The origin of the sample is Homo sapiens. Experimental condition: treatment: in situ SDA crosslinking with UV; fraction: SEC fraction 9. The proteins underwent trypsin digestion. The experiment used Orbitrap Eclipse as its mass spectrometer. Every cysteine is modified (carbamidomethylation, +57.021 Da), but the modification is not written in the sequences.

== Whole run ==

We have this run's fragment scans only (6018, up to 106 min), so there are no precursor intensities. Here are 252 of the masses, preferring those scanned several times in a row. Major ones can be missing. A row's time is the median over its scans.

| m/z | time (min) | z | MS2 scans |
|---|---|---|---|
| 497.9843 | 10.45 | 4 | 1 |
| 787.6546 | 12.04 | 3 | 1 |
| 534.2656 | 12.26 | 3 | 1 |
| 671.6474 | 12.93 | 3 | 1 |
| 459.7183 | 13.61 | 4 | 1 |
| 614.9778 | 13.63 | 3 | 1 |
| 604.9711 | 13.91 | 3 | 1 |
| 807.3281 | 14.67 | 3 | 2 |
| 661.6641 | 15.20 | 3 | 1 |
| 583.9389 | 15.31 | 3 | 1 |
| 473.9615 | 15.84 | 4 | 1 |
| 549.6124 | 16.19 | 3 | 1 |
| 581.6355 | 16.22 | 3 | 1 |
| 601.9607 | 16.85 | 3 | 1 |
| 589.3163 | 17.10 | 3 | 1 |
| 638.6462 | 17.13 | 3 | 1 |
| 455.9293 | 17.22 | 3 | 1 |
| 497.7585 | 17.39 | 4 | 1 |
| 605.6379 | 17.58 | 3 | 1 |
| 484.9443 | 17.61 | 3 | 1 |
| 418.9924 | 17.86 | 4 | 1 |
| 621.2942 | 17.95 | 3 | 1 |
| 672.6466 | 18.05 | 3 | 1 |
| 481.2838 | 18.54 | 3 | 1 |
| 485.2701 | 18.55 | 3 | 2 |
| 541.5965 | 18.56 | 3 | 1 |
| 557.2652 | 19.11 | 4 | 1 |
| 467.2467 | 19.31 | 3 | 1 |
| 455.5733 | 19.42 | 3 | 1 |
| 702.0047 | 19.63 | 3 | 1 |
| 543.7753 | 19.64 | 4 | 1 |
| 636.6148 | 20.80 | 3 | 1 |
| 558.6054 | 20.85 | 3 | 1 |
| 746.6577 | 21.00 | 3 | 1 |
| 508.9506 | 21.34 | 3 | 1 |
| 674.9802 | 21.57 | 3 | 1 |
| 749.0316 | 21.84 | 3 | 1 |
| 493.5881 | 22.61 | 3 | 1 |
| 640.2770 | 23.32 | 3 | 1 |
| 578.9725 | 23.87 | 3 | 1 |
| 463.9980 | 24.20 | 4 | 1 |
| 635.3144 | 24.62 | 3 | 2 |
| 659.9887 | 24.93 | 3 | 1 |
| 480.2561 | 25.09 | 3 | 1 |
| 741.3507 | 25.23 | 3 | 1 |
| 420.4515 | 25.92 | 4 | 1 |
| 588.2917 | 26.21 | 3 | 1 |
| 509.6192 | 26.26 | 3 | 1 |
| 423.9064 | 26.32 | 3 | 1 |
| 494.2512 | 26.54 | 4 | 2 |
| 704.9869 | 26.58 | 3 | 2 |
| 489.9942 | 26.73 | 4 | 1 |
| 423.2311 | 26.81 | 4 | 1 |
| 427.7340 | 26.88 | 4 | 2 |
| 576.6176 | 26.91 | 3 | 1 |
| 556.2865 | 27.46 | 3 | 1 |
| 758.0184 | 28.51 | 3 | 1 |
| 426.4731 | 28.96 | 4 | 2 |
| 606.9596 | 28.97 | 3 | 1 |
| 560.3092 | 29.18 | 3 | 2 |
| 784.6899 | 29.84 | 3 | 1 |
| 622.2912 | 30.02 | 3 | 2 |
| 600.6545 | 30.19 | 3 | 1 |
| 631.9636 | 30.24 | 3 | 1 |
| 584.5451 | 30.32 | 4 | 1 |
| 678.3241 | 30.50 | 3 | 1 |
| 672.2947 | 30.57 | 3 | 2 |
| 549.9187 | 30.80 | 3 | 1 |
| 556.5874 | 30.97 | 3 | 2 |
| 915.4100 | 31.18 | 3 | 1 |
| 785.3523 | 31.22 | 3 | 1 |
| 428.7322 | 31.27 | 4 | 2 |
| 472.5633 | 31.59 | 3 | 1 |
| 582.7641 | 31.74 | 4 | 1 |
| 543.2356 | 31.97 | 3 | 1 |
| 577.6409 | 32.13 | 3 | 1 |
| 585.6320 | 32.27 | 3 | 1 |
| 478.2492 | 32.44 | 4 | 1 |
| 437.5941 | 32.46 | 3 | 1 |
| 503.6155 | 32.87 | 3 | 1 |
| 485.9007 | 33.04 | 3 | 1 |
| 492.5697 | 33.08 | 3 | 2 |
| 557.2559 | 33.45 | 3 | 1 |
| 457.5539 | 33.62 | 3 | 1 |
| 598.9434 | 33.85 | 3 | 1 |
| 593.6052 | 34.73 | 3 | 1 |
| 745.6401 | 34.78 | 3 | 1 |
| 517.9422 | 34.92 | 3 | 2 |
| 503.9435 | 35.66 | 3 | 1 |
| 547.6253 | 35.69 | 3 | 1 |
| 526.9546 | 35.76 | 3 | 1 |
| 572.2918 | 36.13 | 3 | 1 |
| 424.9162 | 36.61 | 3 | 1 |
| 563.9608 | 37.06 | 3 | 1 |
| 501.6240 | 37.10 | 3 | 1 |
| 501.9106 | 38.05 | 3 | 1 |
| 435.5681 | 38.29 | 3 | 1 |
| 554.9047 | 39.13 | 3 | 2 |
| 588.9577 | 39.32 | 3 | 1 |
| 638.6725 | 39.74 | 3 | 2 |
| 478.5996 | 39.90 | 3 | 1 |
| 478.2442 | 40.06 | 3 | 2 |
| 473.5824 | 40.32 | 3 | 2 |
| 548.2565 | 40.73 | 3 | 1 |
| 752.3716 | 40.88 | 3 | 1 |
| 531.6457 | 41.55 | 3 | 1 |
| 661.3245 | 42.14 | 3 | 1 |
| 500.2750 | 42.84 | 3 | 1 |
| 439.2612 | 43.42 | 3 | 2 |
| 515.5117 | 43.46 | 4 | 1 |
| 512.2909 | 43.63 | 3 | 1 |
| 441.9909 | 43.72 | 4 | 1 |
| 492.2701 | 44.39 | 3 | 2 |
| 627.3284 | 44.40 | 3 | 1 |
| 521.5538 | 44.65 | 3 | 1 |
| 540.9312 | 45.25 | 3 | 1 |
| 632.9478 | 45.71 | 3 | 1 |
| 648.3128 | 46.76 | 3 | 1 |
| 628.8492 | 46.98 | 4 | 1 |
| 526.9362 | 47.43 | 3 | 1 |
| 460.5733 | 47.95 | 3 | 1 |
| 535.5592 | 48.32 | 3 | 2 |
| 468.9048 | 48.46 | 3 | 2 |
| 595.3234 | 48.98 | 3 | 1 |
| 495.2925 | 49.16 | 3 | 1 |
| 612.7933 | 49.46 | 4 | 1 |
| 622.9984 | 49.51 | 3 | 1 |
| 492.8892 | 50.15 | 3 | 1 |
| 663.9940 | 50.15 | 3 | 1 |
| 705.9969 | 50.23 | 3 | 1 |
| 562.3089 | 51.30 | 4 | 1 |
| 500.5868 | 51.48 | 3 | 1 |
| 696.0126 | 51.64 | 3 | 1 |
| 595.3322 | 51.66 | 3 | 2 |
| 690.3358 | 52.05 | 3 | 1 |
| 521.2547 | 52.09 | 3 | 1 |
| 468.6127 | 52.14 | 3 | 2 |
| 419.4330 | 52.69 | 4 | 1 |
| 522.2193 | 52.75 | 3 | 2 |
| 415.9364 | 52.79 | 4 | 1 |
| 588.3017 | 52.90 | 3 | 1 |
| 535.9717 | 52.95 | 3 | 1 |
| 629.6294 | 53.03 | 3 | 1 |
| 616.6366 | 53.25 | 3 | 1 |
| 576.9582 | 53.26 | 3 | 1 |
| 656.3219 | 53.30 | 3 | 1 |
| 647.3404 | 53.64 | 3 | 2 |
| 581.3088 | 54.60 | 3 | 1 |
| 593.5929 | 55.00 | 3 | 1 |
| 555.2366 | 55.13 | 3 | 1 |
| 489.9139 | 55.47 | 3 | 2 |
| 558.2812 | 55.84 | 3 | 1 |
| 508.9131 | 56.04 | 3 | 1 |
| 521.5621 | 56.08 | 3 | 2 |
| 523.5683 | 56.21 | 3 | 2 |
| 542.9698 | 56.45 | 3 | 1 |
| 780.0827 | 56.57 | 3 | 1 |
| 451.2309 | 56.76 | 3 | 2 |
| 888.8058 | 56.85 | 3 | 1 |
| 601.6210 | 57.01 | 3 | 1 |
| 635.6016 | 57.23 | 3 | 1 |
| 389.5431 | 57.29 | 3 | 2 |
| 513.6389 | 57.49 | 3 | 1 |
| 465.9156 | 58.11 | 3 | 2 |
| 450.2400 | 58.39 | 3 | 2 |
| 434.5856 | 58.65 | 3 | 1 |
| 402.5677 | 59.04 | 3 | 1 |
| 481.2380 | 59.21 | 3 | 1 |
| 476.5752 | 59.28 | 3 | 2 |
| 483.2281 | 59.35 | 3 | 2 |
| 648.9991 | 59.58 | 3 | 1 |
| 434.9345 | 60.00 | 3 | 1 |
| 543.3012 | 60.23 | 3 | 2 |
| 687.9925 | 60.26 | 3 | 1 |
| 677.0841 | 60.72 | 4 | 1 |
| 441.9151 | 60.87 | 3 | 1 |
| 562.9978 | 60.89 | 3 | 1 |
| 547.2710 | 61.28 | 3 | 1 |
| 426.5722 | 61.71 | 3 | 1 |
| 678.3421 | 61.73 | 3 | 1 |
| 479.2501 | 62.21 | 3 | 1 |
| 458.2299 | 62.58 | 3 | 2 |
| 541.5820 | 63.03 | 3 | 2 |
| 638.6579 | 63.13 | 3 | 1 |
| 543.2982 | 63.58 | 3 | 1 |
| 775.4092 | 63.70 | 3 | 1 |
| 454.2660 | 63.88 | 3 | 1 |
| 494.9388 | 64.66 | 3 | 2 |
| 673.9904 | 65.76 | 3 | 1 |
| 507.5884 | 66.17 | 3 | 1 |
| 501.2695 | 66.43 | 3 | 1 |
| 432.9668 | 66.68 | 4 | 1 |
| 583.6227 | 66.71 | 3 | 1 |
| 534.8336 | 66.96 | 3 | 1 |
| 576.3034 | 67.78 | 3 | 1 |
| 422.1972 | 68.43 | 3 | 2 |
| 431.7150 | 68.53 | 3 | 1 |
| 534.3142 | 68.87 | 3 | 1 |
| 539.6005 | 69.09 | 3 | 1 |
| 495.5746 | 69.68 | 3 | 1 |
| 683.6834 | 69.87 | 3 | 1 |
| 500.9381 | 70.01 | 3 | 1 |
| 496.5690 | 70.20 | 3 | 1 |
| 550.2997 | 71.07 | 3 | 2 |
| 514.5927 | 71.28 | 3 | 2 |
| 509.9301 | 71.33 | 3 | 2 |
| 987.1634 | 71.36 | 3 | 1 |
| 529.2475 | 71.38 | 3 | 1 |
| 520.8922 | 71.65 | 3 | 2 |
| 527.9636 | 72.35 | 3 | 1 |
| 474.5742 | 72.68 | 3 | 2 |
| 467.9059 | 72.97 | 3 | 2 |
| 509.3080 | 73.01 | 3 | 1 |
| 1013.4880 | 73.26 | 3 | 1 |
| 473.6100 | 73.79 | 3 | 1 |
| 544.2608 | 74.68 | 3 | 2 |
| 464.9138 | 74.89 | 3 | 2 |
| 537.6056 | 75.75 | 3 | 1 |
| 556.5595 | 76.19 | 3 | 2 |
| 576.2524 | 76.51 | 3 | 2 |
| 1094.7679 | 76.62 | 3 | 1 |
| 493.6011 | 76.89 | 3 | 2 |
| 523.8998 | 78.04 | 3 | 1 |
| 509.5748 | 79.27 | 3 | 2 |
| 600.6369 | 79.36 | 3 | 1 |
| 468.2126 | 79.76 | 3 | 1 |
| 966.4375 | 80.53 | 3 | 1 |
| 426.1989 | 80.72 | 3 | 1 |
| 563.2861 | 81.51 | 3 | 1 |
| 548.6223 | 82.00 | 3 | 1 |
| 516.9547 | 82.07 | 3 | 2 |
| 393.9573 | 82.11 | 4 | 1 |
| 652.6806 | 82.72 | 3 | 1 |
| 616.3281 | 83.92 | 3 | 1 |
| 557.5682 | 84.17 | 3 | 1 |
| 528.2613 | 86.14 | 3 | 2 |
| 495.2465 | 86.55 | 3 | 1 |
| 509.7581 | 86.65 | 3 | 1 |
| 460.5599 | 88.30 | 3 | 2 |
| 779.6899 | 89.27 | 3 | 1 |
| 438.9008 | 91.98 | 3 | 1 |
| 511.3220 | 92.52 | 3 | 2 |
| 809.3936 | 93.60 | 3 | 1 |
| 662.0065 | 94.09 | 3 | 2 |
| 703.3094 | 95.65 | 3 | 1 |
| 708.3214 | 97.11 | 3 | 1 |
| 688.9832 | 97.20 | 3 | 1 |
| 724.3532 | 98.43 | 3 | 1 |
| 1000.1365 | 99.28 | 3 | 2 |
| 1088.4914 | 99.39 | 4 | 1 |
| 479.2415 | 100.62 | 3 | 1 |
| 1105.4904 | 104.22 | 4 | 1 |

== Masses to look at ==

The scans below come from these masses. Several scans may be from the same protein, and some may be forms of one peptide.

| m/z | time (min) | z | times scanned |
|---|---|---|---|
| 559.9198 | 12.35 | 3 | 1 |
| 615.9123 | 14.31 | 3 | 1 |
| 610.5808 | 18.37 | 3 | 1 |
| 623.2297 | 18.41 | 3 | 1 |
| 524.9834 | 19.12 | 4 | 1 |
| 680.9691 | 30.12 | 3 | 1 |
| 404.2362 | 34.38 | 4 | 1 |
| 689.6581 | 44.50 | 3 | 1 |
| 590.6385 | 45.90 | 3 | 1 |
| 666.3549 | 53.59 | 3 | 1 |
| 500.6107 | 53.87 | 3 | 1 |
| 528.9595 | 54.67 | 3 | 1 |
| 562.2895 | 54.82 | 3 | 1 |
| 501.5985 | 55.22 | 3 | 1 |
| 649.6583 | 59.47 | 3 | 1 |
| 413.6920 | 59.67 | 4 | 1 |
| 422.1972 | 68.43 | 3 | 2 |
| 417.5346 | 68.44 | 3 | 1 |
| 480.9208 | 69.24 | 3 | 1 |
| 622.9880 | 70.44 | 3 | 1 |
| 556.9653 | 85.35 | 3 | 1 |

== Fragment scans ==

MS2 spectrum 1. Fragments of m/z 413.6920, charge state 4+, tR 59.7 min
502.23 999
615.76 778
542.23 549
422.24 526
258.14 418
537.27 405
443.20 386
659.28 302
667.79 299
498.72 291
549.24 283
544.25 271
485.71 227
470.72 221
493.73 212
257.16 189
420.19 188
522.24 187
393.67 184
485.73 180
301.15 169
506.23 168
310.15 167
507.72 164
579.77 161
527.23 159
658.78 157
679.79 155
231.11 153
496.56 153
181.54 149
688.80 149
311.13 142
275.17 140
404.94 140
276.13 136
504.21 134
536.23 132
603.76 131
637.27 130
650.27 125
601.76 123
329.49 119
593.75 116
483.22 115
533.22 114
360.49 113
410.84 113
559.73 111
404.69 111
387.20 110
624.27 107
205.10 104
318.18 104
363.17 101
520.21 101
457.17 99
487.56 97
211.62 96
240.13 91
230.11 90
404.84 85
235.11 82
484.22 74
Possible identities:
1. FGIQAQMVTTDFQK with a calcium ion in place of two protons (+37.947 Da) (unlocalised) [0.40]
2. none of these [0.60]
Source protein: Proteasome subunit beta type-3 (PSMB3, P49720), if the peptide is right
Peak annotations: 205.10 = b2, 211.62 = y3^2+, 257.16 = y2-18, 258.14 = y2-17, 275.17 = y2, 318.18 = b3, 422.24 = y3, 504.21 = y8^2+, 559.73 = y9-17^2+, 603.76 = y10^2+, 658.78 = y11-18^2+, 659.28 = y11-17^2+, 667.79 = y11^2+

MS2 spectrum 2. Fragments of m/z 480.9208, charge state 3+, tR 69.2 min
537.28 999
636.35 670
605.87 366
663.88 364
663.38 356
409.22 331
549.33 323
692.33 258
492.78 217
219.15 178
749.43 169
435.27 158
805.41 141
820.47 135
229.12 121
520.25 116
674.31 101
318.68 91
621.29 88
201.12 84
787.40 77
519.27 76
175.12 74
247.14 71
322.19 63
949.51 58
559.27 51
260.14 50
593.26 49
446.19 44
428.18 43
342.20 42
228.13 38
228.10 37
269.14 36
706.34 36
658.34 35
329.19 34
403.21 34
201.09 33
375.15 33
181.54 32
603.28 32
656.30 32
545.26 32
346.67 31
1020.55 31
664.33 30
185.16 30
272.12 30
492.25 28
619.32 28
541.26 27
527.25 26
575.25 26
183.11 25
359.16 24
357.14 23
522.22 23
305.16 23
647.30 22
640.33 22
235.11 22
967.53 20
Possible identities:
1. VFSSAEALVQSFR [0.99]
Source protein: Ubiquitin-protein ligase E3A (UBE3A, Q05086)
Peak annotations: 175.12 = y1, 201.09 = int(AE), 219.15 = a2, 228.13 = int(VQ), 235.11 = int(FS), 247.14 = b2, 260.14 = y4-18^2+, 269.14 = y4^2+, 272.12 = int(AEA), 305.16 = y2-17, 318.68 = y5^2+, 322.19 = y2, 359.16 = int(SAEA), 375.15 = int(SSAE), 409.22 = y3, 492.25 = b5, 519.27 = y4-18, 520.25 = y4-17, 537.28 = y4, 603.28 = b6-18, 619.32 = y5-17, 621.29 = b6, 636.35 = y5, 664.33 = a7, 674.31 = b7-18, 692.33 = b7, 749.43 = y6, 787.40 = b8-18, 805.41 = b8, 820.47 = y7, 949.51 = y8, 1020.55 = y9

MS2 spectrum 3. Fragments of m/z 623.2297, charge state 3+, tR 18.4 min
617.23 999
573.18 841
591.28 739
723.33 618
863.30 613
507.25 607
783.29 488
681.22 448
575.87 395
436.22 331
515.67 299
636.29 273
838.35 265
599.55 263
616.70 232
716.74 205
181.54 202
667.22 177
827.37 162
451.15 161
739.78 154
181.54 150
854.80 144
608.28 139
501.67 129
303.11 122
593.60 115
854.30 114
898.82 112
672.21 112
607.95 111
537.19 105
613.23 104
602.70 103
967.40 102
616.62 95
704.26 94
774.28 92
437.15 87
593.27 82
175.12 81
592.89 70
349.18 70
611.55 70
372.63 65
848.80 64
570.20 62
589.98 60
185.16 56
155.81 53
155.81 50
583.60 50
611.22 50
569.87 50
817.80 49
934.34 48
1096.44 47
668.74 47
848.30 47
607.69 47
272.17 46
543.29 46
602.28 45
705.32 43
Possible identities:
1. AACSAAAMEEDSEASSSR with a calcium ion in place of two protons (+37.947 Da) (unlocalised) [0.90]
Source protein: Ubiquitin-protein ligase E3A (UBE3A, Q05086)
Peak annotations: 175.12 = y1, 303.11 = b3, 349.18 = y3, 436.22 = y4, 507.25 = y5, 575.87 = y16^3+, 599.55 = y17^3+, 617.23 = precursor-18^3+, 636.29 = y6, 668.74 = y12^2+, 704.26 = y13^2+, 705.32 = y7-18, 723.33 = y7, 739.78 = y14^2+, 774.28 = y15-18^2+, 783.29 = y15^2+, 838.35 = y8, 854.30 = y16-18^2+, 854.80 = y16-17^2+, 863.30 = y16^2+, 898.82 = y17^2+, 934.34 = precursor^2+, 967.40 = y9

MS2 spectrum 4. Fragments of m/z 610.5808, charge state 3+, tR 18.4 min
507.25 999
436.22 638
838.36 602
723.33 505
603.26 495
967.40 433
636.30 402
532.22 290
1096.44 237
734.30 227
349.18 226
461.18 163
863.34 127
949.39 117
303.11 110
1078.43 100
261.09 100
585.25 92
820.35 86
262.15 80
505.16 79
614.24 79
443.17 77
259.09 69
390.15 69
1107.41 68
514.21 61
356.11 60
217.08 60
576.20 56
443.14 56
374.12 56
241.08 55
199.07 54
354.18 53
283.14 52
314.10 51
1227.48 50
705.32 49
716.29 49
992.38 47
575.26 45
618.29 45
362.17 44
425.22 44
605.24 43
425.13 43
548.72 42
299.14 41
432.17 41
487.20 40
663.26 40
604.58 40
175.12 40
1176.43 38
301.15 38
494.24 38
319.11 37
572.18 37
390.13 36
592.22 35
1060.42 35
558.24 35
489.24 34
Relative to scan 3, the neutral mass is about 37.95 Da lighter. The peaks in common include scan 3's y1, y3, y4, y5, y6, y7, y8 and y9.
Possible identities:
1. AACSAAAMEEDSEASSSR [0.99]
Source protein: Ubiquitin-protein ligase E3A (UBE3A, Q05086)
Peak annotations: 175.12 = y1, 199.07 = int(SE-18), 217.08 = int(SE), 241.08 = int(EE-18), 259.09 = int(EE), 261.09 = int(ME), 262.15 = y2, 301.15 = int(SAAA), 303.11 = b3, 319.11 = int(ACS), 349.18 = y3, 356.11 = int(EED-18), 362.17 = y7^2+, 374.12 = int(EED), 390.13 = int(MEE), 390.15 = b4, 436.22 = y4, 443.17 = b5-18, 461.18 = b5, 489.24 = y5-18, 505.16 = int(MEED), 507.25 = y5, 514.21 = b6-18, 532.22 = b6, 548.72 = y10^2+, 575.26 = a7, 585.25 = b7-18, 603.26 = b7, 604.58 = precursor-18^3+, 605.24 = y11-18^2+, 614.24 = y11^2+, 618.29 = y6-18, 636.30 = y6, 705.32 = y7-18, 716.29 = b8-18, 723.33 = y7, 734.30 = b8, 820.35 = y8-18, 838.36 = y8, 863.34 = b9, 949.39 = y9-18, 967.40 = y9, 992.38 = b10, 1078.43 = y10-18, 1096.44 = y10, 1107.41 = b11, 1176.43 = b12-18, 1227.48 = y11

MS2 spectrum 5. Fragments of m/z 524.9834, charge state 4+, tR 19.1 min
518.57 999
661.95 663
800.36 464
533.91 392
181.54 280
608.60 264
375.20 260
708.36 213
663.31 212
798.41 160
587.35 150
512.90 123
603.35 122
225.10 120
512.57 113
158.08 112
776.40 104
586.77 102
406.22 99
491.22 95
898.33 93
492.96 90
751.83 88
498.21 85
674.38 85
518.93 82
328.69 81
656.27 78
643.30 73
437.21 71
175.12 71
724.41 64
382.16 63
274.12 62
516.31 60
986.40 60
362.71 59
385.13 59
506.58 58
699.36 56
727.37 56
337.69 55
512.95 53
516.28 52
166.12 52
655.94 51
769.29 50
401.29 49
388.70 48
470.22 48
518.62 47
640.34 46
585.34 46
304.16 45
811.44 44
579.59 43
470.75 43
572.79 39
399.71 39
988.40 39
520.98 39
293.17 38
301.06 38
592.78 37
Possible identities:
1. LCSHPGCTEDESHADLLR [0.99]
Source protein: Ankyrin repeat and SOCS box protein 6 (ASB6, Q9NWX5)
Peak annotations: 175.12 = y1, 274.12 = b2, 362.71 = y6^2+, 385.13 = int(CSH), 401.29 = y3, 406.22 = y7^2+, 470.22 = a4, 470.75 = y8^2+, 498.21 = b4, 516.31 = y4, 533.91 = y14^3+, 579.59 = y15^3+, 587.35 = y5, 592.78 = y10^2+, 608.60 = y16^3+, 643.30 = y11^2+, 661.95 = y17^3+, 724.41 = y6, 751.83 = y13^2+, 800.36 = y14^2+, 811.44 = y7

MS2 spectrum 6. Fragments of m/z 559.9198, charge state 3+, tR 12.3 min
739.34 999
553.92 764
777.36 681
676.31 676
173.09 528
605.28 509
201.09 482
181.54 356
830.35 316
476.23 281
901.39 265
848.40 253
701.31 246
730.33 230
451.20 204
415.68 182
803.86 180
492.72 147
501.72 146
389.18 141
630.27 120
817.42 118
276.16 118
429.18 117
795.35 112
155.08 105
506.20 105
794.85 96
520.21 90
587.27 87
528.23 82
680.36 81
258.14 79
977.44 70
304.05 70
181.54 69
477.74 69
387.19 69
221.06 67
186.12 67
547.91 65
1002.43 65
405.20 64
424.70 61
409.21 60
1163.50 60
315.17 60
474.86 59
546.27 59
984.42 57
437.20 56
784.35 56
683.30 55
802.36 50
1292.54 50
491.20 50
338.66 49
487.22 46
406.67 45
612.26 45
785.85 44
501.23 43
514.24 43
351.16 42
Possible identities:
1. AEGKEGEEATAEAEEK [0.99]
Source protein: Protein flightless-1 homolog (FLII, Q13045)
Peak annotations: 173.09 = a2, 186.12 = int(GK), 201.09 = b2, 258.14 = y2-18, 276.16 = y2, 315.17 = int(EGK), 338.66 = y6^2+, 351.16 = b7^2+, 387.19 = y3-18, 389.18 = y7^2+, 405.20 = y3, 406.67 = b8-18^2+, 415.68 = b8^2+, 424.70 = y8^2+, 451.20 = b9^2+, 476.23 = y4, 492.72 = b10-18^2+, 501.72 = b10^2+, 528.23 = b11-18^2+, 553.92 = precursor-18^3+, 587.27 = y5-18, 605.28 = y5, 676.31 = y6, 683.30 = b7-18, 701.31 = b7, 730.33 = y14-18^2+, 739.34 = y14^2+, 777.36 = y7, 794.85 = y15-18^2+, 795.35 = y15-18^2+ M+1, 802.36 = a8, 803.86 = y15^2+, 830.35 = b8, 848.40 = y8, 901.39 = b9, 977.44 = y9, 984.42 = b10-18, 1002.43 = b10, 1163.50 = y11, 1292.54 = y12

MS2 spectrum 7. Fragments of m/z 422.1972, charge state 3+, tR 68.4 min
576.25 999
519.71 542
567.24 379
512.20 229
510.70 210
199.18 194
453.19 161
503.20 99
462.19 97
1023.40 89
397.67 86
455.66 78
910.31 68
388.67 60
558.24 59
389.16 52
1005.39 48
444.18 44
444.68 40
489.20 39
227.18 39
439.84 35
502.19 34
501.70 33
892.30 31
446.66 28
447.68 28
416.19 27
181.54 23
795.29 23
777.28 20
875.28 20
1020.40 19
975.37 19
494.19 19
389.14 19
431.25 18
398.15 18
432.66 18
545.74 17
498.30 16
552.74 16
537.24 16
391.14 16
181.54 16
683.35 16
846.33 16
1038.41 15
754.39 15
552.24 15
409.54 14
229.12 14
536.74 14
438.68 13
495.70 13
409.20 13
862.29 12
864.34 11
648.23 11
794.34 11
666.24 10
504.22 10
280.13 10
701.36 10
Possible identities: not identified

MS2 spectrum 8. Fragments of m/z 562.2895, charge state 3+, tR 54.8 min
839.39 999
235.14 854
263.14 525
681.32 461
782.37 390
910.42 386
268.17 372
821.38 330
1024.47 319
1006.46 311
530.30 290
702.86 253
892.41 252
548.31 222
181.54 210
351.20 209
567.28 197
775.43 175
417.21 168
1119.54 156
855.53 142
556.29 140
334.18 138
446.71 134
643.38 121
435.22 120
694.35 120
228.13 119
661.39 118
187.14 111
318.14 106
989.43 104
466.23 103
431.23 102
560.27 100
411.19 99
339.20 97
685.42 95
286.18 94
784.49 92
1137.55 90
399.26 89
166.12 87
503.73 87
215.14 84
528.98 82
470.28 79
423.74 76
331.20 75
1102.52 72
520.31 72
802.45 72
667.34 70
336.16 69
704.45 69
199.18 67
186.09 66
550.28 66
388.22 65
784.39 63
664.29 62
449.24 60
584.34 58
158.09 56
Possible identities:
1. VYATILNAGTNTDGFK [0.99]
Source protein: Fatty acid synthase (FASN, P49327)
Peak annotations: 158.09 = int(NA-28), 186.09 = int(NA), 187.14 = int(TI-28), 215.14 = int(TI), 228.13 = int(LN), 235.14 = a2, 263.14 = b2, 268.17 = int(ATI-18), 286.18 = int(ATI), 318.14 = int(YAT-18), 334.18 = b3, 336.16 = int(YAT), 351.20 = y3, 399.26 = int(ATIL), 411.19 = y8-18^2+, 417.21 = b4-18, 435.22 = b4, 446.71 = y9-18^2+, 449.24 = int(YATI), 466.23 = y4, 503.73 = y10-18^2+, 520.31 = a5, 530.30 = b5-18, 548.31 = b5, 556.29 = precursor-18^3+, 560.27 = y11-18^2+, 567.28 = y5, 643.38 = b6-18, 661.39 = b6, 664.29 = y6-17, 667.34 = y13-18^2+, 681.32 = y6, 702.86 = y14-18^2+, 775.43 = b7, 782.37 = y7, 784.39 = y15-18^2+, 821.38 = y8-18, 839.39 = y8, 892.41 = y9-18, 910.42 = y9, 1006.46 = y10-18, 1024.47 = y10, 1119.54 = y11-18, 1137.55 = y11

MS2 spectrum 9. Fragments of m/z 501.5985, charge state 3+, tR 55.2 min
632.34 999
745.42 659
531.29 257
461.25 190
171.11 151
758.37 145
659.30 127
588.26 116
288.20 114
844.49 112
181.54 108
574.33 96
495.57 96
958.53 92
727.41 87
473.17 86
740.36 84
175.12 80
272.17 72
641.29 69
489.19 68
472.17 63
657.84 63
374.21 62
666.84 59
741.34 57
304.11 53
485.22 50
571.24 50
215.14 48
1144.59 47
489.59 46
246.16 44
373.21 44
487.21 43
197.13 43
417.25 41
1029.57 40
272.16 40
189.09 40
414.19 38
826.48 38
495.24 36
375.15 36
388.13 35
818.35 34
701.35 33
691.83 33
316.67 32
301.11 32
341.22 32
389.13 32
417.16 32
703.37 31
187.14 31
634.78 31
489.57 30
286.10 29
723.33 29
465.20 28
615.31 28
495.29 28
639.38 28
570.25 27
Possible identities:
1. GITSDANVLTNELR [0.99]
Source protein: Proteasome subunit alpha type-4 (PSMA4, P25789)
Peak annotations: 171.11 = b2, 175.12 = y1, 187.14 = int(IT-28), 189.09 = int(TS), 197.13 = int(IT-18), 215.14 = int(IT), 272.16 = b3, 286.10 = int(TSD-18), 288.20 = y2, 301.11 = int(DAN), 304.11 = int(TSD), 316.67 = y5^2+, 373.21 = y6^2+, 375.15 = int(TSDA), 417.25 = y3, 531.29 = y4, 615.31 = y5-17, 632.34 = y5, 641.29 = b7-18, 657.84 = y12-18^2+, 659.30 = b7, 666.84 = y12^2+, 727.41 = y6-18, 740.36 = b8-18, 741.34 = b8-17, 745.42 = y6, 758.37 = b8, 826.48 = y7-18, 844.49 = y7, 958.53 = y8, 1029.57 = y9, 1144.59 = y10

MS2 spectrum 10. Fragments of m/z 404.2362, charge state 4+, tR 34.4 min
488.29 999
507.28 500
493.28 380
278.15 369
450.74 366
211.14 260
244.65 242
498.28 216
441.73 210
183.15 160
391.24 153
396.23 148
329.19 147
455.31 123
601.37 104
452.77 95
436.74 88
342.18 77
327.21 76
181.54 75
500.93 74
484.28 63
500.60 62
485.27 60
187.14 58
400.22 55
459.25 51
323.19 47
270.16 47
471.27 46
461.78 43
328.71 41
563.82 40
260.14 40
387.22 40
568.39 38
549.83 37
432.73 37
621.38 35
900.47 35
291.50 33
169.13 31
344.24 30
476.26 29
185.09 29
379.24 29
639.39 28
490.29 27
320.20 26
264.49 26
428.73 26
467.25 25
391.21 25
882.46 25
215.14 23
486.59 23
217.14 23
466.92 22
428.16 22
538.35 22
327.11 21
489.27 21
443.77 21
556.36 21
Possible identities:
1. RGLKPSCTIIPLMK [0.99]
Source protein: Fatty acid synthase (FASN, P49327)
Peak annotations: 183.15 = int(IP-28), 185.09 = int(PS), 187.14 = int(TI-28), 211.14 = int(IP), 215.14 = int(TI), 244.65 = y4^2+, 260.14 = y2-18, 278.15 = y2, 320.20 = b6^2+, 327.21 = b3, 342.18 = int(PLM), 391.21 = b7-18^2+, 391.24 = y3, 400.22 = b7^2+, 441.73 = b8-18^2+, 450.74 = b8^2+, 455.31 = b4, 488.29 = y4, 498.28 = b9-18^2+, 507.28 = b9^2+, 563.82 = b10^2+, 601.37 = y5, 621.38 = b6-18, 639.39 = b6, 882.46 = b8-18, 900.47 = b8

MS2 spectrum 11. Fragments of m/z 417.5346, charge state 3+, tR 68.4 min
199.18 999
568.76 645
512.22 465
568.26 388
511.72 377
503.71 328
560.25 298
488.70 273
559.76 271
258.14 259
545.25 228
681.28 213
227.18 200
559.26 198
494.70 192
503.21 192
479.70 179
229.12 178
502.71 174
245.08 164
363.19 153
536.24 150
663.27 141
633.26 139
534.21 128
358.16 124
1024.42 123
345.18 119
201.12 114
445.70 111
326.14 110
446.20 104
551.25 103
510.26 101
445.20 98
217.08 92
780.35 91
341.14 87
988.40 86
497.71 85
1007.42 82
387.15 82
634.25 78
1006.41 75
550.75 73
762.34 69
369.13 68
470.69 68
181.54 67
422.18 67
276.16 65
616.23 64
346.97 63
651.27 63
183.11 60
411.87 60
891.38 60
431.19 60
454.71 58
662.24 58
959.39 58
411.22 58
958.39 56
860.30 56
Possible identities:
1. LLDEVFFSEK and an aluminium ion in place of three protons (+23.958 Da), position not fixed by the fragments [0.90]
Source protein: Proteasome subunit alpha type-4 (PSMA4, P25789)
Peak annotations: 199.18 = a2, 227.18 = b2, 341.14 = y5^2+, 358.16 = int(LDE), 369.13 = y3-18, 387.15 = y3, 446.20 = y7-18^2+, 503.71 = y8-18^2+, 534.21 = y4, 560.25 = y9-18^2+, 663.27 = y5-18, 681.28 = y5, 762.34 = y6-18, 780.35 = y6, 891.38 = y7-18, 1006.41 = y8-18, 1007.42 = y8-18 M+1, 1024.42 = y8

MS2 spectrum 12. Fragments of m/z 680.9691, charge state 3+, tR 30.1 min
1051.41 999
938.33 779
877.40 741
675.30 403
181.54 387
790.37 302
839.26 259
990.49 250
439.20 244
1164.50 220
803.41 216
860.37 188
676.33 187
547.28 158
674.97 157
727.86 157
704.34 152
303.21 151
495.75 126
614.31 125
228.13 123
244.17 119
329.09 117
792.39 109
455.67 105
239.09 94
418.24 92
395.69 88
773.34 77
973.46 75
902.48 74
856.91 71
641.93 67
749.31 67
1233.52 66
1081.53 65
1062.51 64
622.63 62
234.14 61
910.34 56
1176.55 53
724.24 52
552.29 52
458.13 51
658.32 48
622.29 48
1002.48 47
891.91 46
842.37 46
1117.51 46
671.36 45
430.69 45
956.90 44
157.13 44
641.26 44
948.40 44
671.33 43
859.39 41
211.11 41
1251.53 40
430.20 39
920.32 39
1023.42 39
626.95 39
Possible identities:
1. CGQ(-nh3)EEHDVLLSNEEDRK [0.75]
2. none of these [0.25]
Source protein: Testin (TES, Q9UGI8), if the peptide is right
Peak annotations: 303.21 = y2, 329.09 = b3, 395.69 = y6^2+, 418.24 = y3, 430.20 = y7-18^2+, 430.69 = y7-17^2+, 439.20 = y7^2+, 458.13 = b4, 495.75 = y8^2+, 547.28 = y4, 552.29 = y9^2+, 658.32 = y5-18, 674.97 = precursor-18^3+, 675.30 = precursor-17^3+, 676.33 = y5, 724.24 = b6, 727.86 = y12^2+, 773.34 = y6-17, 790.37 = y6, 792.39 = y13^2+, 839.26 = b7, 856.91 = y14^2+, 859.39 = y7-18, 860.37 = y7-17, 877.40 = y7, 910.34 = a8, 920.32 = b8-18, 938.33 = b8, 973.46 = y8-17, 990.49 = y8, 1023.42 = a9, 1051.41 = b9, 1164.50 = b10, 1233.52 = b11-18, 1251.53 = b11

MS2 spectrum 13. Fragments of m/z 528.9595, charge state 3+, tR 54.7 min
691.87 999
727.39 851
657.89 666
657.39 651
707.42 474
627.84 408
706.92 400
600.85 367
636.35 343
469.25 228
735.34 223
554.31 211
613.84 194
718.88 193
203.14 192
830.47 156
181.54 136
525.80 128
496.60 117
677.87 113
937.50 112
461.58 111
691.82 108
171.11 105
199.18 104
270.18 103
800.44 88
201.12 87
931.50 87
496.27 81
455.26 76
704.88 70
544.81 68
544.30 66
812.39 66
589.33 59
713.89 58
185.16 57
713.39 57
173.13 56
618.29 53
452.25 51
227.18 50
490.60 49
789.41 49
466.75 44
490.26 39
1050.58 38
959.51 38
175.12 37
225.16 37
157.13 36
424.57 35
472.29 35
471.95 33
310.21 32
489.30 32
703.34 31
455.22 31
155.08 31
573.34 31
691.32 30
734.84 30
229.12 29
Possible identities:
1. FSRPAQLHIGFQAL [0.99]
Source protein: Ubiquitin-like modifier-activating enzyme 1 (UBA1, P22314)
Peak annotations: 203.14 = y2, 469.25 = b8^2+, 525.80 = b9^2+, 554.31 = b10^2+, 627.84 = b11^2+, 691.87 = b12^2+, 718.88 = b13-17^2+, 727.39 = b13^2+, 800.44 = b7, 937.50 = b8, 1050.58 = b9

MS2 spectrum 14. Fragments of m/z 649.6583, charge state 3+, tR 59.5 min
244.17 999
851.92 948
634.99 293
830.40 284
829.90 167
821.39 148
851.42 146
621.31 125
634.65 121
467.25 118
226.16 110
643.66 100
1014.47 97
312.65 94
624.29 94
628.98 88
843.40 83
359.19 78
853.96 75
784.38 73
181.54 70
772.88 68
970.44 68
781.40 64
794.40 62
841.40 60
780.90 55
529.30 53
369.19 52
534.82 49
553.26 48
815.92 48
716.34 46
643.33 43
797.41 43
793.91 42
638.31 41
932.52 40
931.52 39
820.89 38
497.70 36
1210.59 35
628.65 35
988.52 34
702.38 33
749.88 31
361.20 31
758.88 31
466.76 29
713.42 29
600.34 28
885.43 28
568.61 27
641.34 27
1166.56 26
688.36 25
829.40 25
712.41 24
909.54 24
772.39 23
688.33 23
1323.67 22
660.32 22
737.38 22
Possible identities:
1. RFGPYYTEPVIAGLDPK and an aluminium ion in place of three protons (+23.958 Da), position not fixed by the fragments [0.90]
Source protein: Proteasome subunit beta type-3 (PSMB3, P49720)
Peak annotations: 226.16 = y2-18, 244.17 = y2, 312.65 = y6^2+, 361.20 = b3, 369.19 = y7^2+, 467.25 = y9^2+, 553.26 = y5, 621.31 = b5, 624.29 = y6, 643.66 = precursor-18^3+, 737.38 = y7, 784.38 = b6, 843.40 = b15-18^2+, 885.43 = b7, 1014.47 = b8, 1210.59 = b10, 1323.67 = b11

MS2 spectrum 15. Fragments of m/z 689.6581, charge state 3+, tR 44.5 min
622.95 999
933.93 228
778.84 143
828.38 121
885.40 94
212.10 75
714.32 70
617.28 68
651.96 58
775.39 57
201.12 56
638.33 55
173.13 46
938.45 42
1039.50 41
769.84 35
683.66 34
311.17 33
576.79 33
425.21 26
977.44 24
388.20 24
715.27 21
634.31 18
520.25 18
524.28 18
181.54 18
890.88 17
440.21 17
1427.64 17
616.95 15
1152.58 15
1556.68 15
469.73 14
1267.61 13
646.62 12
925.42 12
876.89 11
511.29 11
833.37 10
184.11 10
Possible identities:
1. LSPNVECDLTYHNVYSR [0.99]
Source protein: Ubiquitin-protein ligase E3A (UBE3A, Q05086)
Peak annotations: 173.13 = a2, 184.11 = int(PN-28), 201.12 = b2, 212.10 = int(PN), 311.17 = int(PNV), 388.20 = y6^2+, 425.21 = y3, 440.21 = int(PNVE), 469.73 = y7^2+, 511.29 = b5, 520.25 = y8^2+, 524.28 = y4, 576.79 = y9^2+, 622.95 = y15^3+, 634.31 = y10^2+, 638.33 = y5, 651.96 = y16^3+, 683.66 = precursor-18^3+, 714.32 = y11^2+, 715.27 = int(PNVECD), 769.84 = y12-18^2+, 775.39 = y6, 778.84 = y12^2+, 828.38 = y13^2+, 876.89 = y14-17^2+, 885.40 = y14^2+, 925.42 = y15-17^2+, 933.93 = y15^2+, 938.45 = y7, 977.44 = y16^2+, 1039.50 = y8, 1152.58 = y9, 1267.61 = y10, 1427.64 = y11, 1556.68 = y12

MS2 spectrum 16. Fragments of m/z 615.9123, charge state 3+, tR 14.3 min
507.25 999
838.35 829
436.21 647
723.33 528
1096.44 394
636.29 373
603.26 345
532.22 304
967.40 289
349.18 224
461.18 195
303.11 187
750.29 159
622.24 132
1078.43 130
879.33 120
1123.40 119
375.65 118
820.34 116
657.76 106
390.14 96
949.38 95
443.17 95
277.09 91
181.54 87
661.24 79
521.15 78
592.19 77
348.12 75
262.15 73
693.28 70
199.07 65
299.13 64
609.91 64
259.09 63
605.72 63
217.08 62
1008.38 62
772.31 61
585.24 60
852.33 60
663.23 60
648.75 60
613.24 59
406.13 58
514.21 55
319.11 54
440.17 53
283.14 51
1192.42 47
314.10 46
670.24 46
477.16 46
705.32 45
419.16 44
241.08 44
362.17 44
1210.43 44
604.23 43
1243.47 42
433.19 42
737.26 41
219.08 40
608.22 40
Compared with scan 4, this peptide measures about 15.99 Da heavier. Recurring here: that scan's y4, y5, y6, y7, y7^2+, y8, y9 and y10. Shifted by that mass: that scan's b8 to 750.29, b9 to 879.33, b10 to 1008.38, b11 to 1123.40, y11 to 1243.47.
Possible identities:
1. AACSAAAM(ox)EEDSEASSSR [0.99]
Source protein: Ubiquitin-protein ligase E3A (UBE3A, Q05086)
Peak annotations: 199.07 = int(SE-18), 217.08 = int(SE), 219.08 = int(AM(ox)), 241.08 = int(EE-18), 259.09 = int(EE), 262.15 = y2, 277.09 = int(M(ox)E), 303.11 = b3, 319.11 = int(ACS), 348.12 = int(AM(ox)E), 349.18 = y3, 362.17 = y7^2+, 390.14 = b4, 406.13 = int(M(ox)EE), 419.16 = int(AAM(ox)E), 433.19 = a5, 436.21 = y4, 443.17 = b5-18, 461.18 = b5, 477.16 = int(AM(ox)EE), 507.25 = y5, 514.21 = b6-18, 521.15 = int(M(ox)EED), 532.22 = b6, 585.24 = b7-18, 603.26 = b7, 609.91 = precursor-18^3+, 613.24 = y11-18^2+, 622.24 = y11^2+, 636.29 = y6, 648.75 = y12-18^2+, 657.76 = y12^2+, 693.28 = y13^2+, 705.32 = y7-18, 723.33 = y7, 750.29 = b8, 772.31 = y15^2+, 820.34 = y8-18, 838.35 = y8, 852.33 = y16^2+, 879.33 = b9, 949.38 = y9-18, 967.40 = y9, 1008.38 = b10, 1078.43 = y10-18, 1096.44 = y10, 1123.40 = b11, 1192.42 = b12-18, 1210.43 = b12, 1243.47 = y11

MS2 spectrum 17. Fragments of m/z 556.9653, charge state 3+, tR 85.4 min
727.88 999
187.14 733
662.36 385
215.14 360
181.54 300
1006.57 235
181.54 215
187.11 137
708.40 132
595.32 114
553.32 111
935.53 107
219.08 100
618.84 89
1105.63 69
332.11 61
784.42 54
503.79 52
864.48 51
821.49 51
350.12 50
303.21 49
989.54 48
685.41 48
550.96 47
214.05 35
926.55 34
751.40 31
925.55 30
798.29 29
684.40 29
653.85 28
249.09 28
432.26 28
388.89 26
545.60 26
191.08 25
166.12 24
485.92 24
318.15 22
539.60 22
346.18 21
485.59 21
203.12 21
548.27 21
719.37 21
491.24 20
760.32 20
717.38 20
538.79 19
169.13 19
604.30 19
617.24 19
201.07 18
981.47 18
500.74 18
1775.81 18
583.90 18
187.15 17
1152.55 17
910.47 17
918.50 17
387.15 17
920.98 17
Possible identities:
1. TLMSMVANLLYEKR [0.99]
Source protein: Proteasome subunit beta type-3 (PSMB3, P49720)
Peak annotations: 187.14 = a2, 191.08 = int(MS-28), 201.07 = int(MS-18), 215.14 = b2, 219.08 = int(MS), 303.21 = y2, 318.15 = int(SMV), 332.11 = int(MSM-18), 346.18 = b3, 350.12 = int(MSM), 432.26 = y3, 485.59 = y12^3+, 485.92 = y12^3+ M+1, 503.79 = y8^2+, 550.96 = precursor-18^3+, 553.32 = y9^2+, 595.32 = y4, 618.84 = y10^2+, 662.36 = y11^2+, 708.40 = y5, 719.37 = y12-17^2+, 727.88 = y12^2+, 784.42 = y13^2+, 821.49 = y6, 918.50 = y7-17, 935.53 = y7, 989.54 = y8-17, 1006.57 = y8, 1105.63 = y9

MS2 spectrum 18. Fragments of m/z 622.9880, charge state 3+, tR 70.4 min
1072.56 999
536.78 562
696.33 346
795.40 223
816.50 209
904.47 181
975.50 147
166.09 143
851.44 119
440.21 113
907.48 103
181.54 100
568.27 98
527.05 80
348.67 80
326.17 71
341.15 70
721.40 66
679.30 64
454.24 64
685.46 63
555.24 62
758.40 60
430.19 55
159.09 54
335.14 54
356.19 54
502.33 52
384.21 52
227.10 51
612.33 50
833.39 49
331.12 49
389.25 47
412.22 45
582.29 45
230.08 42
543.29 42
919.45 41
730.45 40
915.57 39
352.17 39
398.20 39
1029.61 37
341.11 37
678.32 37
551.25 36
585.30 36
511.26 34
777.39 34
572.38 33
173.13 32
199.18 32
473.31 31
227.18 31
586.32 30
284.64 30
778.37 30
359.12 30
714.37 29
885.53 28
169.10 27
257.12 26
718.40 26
Possible identities:
1. GGPEVQQVPAGERPLWF [0.99]
Source protein: Fatty acid synthase (FASN, P49327)
Peak annotations: 159.09 = imm. W, 166.09 = y1, 169.10 = int(PA), 227.10 = int(PE), 257.12 = int(QQ), 326.17 = int(PEV), 341.15 = b4, 352.17 = y2, 356.19 = int(VQQ), 412.22 = a5, 440.21 = b5, 511.26 = int(PAGER), 536.78 = y9^2+, 551.25 = b6-17, 568.27 = b6, 582.29 = int(PEVQQ), 586.32 = y10^2+, 678.32 = b7-18, 679.30 = b7-17, 696.33 = b7, 714.37 = y12^2+, 718.40 = y5, 758.40 = b15^2+, 777.39 = b8-18, 778.37 = b8-17, 795.40 = b8, 851.44 = b16^2+, 904.47 = y7, 975.50 = y8, 1072.56 = y9

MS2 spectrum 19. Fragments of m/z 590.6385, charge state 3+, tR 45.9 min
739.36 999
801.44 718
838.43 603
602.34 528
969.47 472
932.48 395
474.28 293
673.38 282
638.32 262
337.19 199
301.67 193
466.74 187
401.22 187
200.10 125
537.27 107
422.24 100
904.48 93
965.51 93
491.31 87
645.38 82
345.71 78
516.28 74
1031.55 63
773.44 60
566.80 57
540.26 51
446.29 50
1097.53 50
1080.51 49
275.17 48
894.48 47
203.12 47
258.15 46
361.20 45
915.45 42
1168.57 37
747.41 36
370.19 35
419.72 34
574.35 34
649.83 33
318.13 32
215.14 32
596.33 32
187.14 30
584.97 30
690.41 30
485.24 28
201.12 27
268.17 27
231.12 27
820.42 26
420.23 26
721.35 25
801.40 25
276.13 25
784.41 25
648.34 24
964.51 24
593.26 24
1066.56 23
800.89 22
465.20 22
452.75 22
Possible identities:
1. RFGIQAQMVTTDFQK [0.99]
Source protein: Proteasome subunit beta type-3 (PSMB3, P49720)
Peak annotations: 200.10 = int(QA), 201.12 = int(VT), 203.12 = int(MV-28), 231.12 = int(MV), 258.15 = y2-17, 275.17 = y2, 276.13 = int(FQ), 301.67 = b5^2+, 318.13 = int(TTD), 337.19 = b6^2+, 361.20 = b3, 370.19 = y6^2+, 401.22 = b7^2+, 419.72 = y7^2+, 422.24 = y3, 446.29 = a4, 465.20 = int(TTDF), 466.74 = b8^2+, 474.28 = b4, 485.24 = y8^2+, 516.28 = b9^2+, 537.27 = y4, 540.26 = y9-18^2+, 566.80 = b10^2+, 574.35 = a5, 584.97 = precursor-17^3+, 602.34 = b5, 638.32 = y5, 645.38 = a6, 673.38 = b6, 721.35 = y6-18, 739.36 = y6, 773.44 = a7, 784.41 = b7-17, 801.44 = b7, 820.42 = y7-18, 838.43 = y7, 904.48 = a8, 915.45 = b8-17, 932.48 = b8, 969.47 = y8, 1031.55 = b9, 1080.51 = y9-17, 1097.53 = y9, 1168.57 = y10

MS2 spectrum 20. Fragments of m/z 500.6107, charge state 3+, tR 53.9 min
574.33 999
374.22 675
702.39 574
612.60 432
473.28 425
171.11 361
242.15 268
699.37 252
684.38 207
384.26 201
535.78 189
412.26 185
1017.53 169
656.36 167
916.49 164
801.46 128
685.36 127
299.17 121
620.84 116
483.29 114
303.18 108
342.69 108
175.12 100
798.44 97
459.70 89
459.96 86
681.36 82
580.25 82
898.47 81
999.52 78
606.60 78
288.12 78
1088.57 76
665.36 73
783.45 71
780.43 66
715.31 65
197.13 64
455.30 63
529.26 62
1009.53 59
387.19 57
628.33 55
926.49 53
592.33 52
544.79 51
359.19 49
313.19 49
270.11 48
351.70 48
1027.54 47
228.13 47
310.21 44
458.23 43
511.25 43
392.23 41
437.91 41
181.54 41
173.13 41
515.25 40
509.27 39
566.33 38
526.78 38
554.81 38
Possible identities:
1. GLAGLATDVQTVAQR [0.99]
Source protein: Proteasome subunit beta type-3 (PSMB3, P49720)
Peak annotations: 171.11 = b2, 175.12 = y1, 228.13 = int(VQ), 242.15 = b3, 270.11 = int(ATD-18), 288.12 = int(ATD), 299.17 = b4, 303.18 = y2, 313.19 = int(AGLA), 342.69 = y6-18^2+, 351.70 = y6^2+, 374.22 = y3, 384.26 = a5, 387.19 = int(ATDV), 392.23 = y7-18^2+, 412.26 = b5, 455.30 = a6, 473.28 = y4, 483.29 = b6, 509.27 = y9^2+, 535.78 = y10-18^2+, 544.79 = y10^2+, 566.33 = b7-18, 574.33 = y5, 592.33 = y11-18^2+, 620.84 = y12-18^2+, 656.36 = y13-18^2+, 665.36 = y13^2+, 681.36 = b8-18, 684.38 = y6-18, 685.36 = y6-17, 699.37 = b8, 702.39 = y6, 780.43 = b9-18, 783.45 = y7-18, 798.44 = b9, 801.46 = y7, 898.47 = y8-18, 916.49 = y8, 926.49 = b10, 999.52 = y9-18, 1009.53 = b11-18, 1017.53 = y9, 1027.54 = b11, 1088.57 = y10

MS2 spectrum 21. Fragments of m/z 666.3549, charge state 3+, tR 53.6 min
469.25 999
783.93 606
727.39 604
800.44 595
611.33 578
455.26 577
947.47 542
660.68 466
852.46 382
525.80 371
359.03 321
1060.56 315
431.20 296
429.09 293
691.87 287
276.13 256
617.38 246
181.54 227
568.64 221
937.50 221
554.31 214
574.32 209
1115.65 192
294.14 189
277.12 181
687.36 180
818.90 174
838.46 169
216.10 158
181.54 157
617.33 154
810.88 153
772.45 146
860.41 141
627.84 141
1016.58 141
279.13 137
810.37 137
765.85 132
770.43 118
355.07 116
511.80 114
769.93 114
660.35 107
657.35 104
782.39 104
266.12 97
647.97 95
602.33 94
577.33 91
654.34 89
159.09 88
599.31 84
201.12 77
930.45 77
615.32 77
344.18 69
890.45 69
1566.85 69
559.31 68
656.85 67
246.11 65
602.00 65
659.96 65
Against scan 13, this peptide measures about 412.19 Da heavier. Shared peaks include scan 13's b7, b8, b8^2+, b9^2+, b10^2+, b11^2+, b12^2+ and b13^2+. Moved by the same mass: that scan's y2 to 615.32 (y5 here).
Possible identities:
1. FSRPAQLHIGFQALHQF [0.99]
Source protein: Ubiquitin-like modifier-activating enzyme 1 (UBA1, P22314)
Peak annotations: 266.12 = int(HQ), 276.13 = y2-18, 277.12 = y2-17, 294.14 = y2, 344.18 = b6^2+, 431.20 = y3, 469.25 = b8^2+, 525.80 = b9^2+, 554.31 = b10^2+, 599.31 = y10^2+, 615.32 = y5, 617.33 = y16^3+, 627.84 = b11^2+, 660.35 = precursor-18^3+, 660.68 = precursor-17^3+, 687.36 = b6, 691.87 = b12^2+, 727.39 = b13^2+, 772.45 = a7, 783.93 = b14^2+, 800.44 = b7, 852.46 = b15^2+, 890.45 = y7, 930.45 = y8-17, 937.50 = b8, 947.47 = y8, 1060.56 = y9, 1566.85 = b14

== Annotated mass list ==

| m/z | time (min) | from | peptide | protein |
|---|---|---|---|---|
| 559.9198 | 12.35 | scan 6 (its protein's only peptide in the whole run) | AEGKEGEEATAEAEEK | FLII (rests on one peptide) |
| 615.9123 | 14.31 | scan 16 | AACSAAAM(ox)EEDSEASSSR | UBE3A |
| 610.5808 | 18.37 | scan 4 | AACSAAAMEEDSEASSSR | UBE3A |
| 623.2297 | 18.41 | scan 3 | AACSAAAMEEDSEASSSR + a calcium ion in place of two protons (+37.947 Da) (site open) | UBE3A |
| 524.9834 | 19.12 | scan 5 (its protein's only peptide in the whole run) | LCSHPGCTEDESHADLLR | ASB6 (rests on one peptide) |
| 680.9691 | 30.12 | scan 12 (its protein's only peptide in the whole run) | CGQ(-nh3)EEHDVLLSNEEDRK (uncertain) | TES, if the peptide is right (rests on one peptide) |
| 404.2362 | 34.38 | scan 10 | RGLKPSCTIIPLMK | FASN |
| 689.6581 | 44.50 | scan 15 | LSPNVECDLTYHNVYSR | UBE3A |
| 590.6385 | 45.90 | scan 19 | RFGIQAQMVTTDFQK | PSMB3 |
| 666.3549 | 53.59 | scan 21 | FSRPAQLHIGFQALHQF | UBA1 |
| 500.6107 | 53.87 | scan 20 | GLAGLATDVQTVAQR | PSMB3 |
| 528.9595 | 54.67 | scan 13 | FSRPAQLHIGFQAL | UBA1 |
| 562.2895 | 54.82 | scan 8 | VYATILNAGTNTDGFK | FASN |
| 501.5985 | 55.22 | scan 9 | GITSDANVLTNELR | PSMA4 |
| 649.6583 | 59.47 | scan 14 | RFGPYYTEPVIAGLDPK with an aluminium ion in place of three protons (+23.958 Da); the site is not settled | PSMB3 |
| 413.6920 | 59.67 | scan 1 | FGIQAQMVTTDFQK with a calcium ion in place of two protons (+37.947 Da); the site is not settled (only a guess) | PSMB3, if the peptide is right |
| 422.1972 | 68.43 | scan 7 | not assigned | - |
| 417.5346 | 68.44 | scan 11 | LLDEVFFSEK with an aluminium ion in place of three protons (+23.958 Da); the site is not settled | PSMA4 |
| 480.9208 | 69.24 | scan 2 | VFSSAEALVQSFR | UBE3A |
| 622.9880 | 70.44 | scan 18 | GGPEVQQVPAGERPLWF | FASN |
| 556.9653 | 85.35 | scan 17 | TLMSMVANLLYEKR | PSMB3 |

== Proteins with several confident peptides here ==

- Scans 2, 3, 4, 15 and 16: 3 peptides of Ubiquitin-protein ligase E3A (UBE3A, Q05086). These scans cover residues 156-168, 196-213 and 263-279 of its 875 residues.
- Scans 8, 10 and 18: 3 peptides of Fatty acid synthase (FASN, P49327). These scans cover residues 242-257, 478-494 and 773-786 of its 2511 residues.
- Scans 9 and 11: 2 peptides of Proteasome subunit alpha type-4 (PSMA4, P25789). These scans cover residues 55-64 and 78-91 of its 261 residues.
- Scans 13 and 21: 2 peptides of Ubiquitin-like modifier-activating enzyme 1 (UBA1, P22314). These scans cover residues 323-339 of its 1058 residues.
- Scans 14, 17, 19 and 20: 4 peptides of Proteasome subunit beta type-3 (PSMB3, P49720). These scans cover residues 27-41, 52-66 and 86-115 of its 205 residues. Scan 1 may belong here too.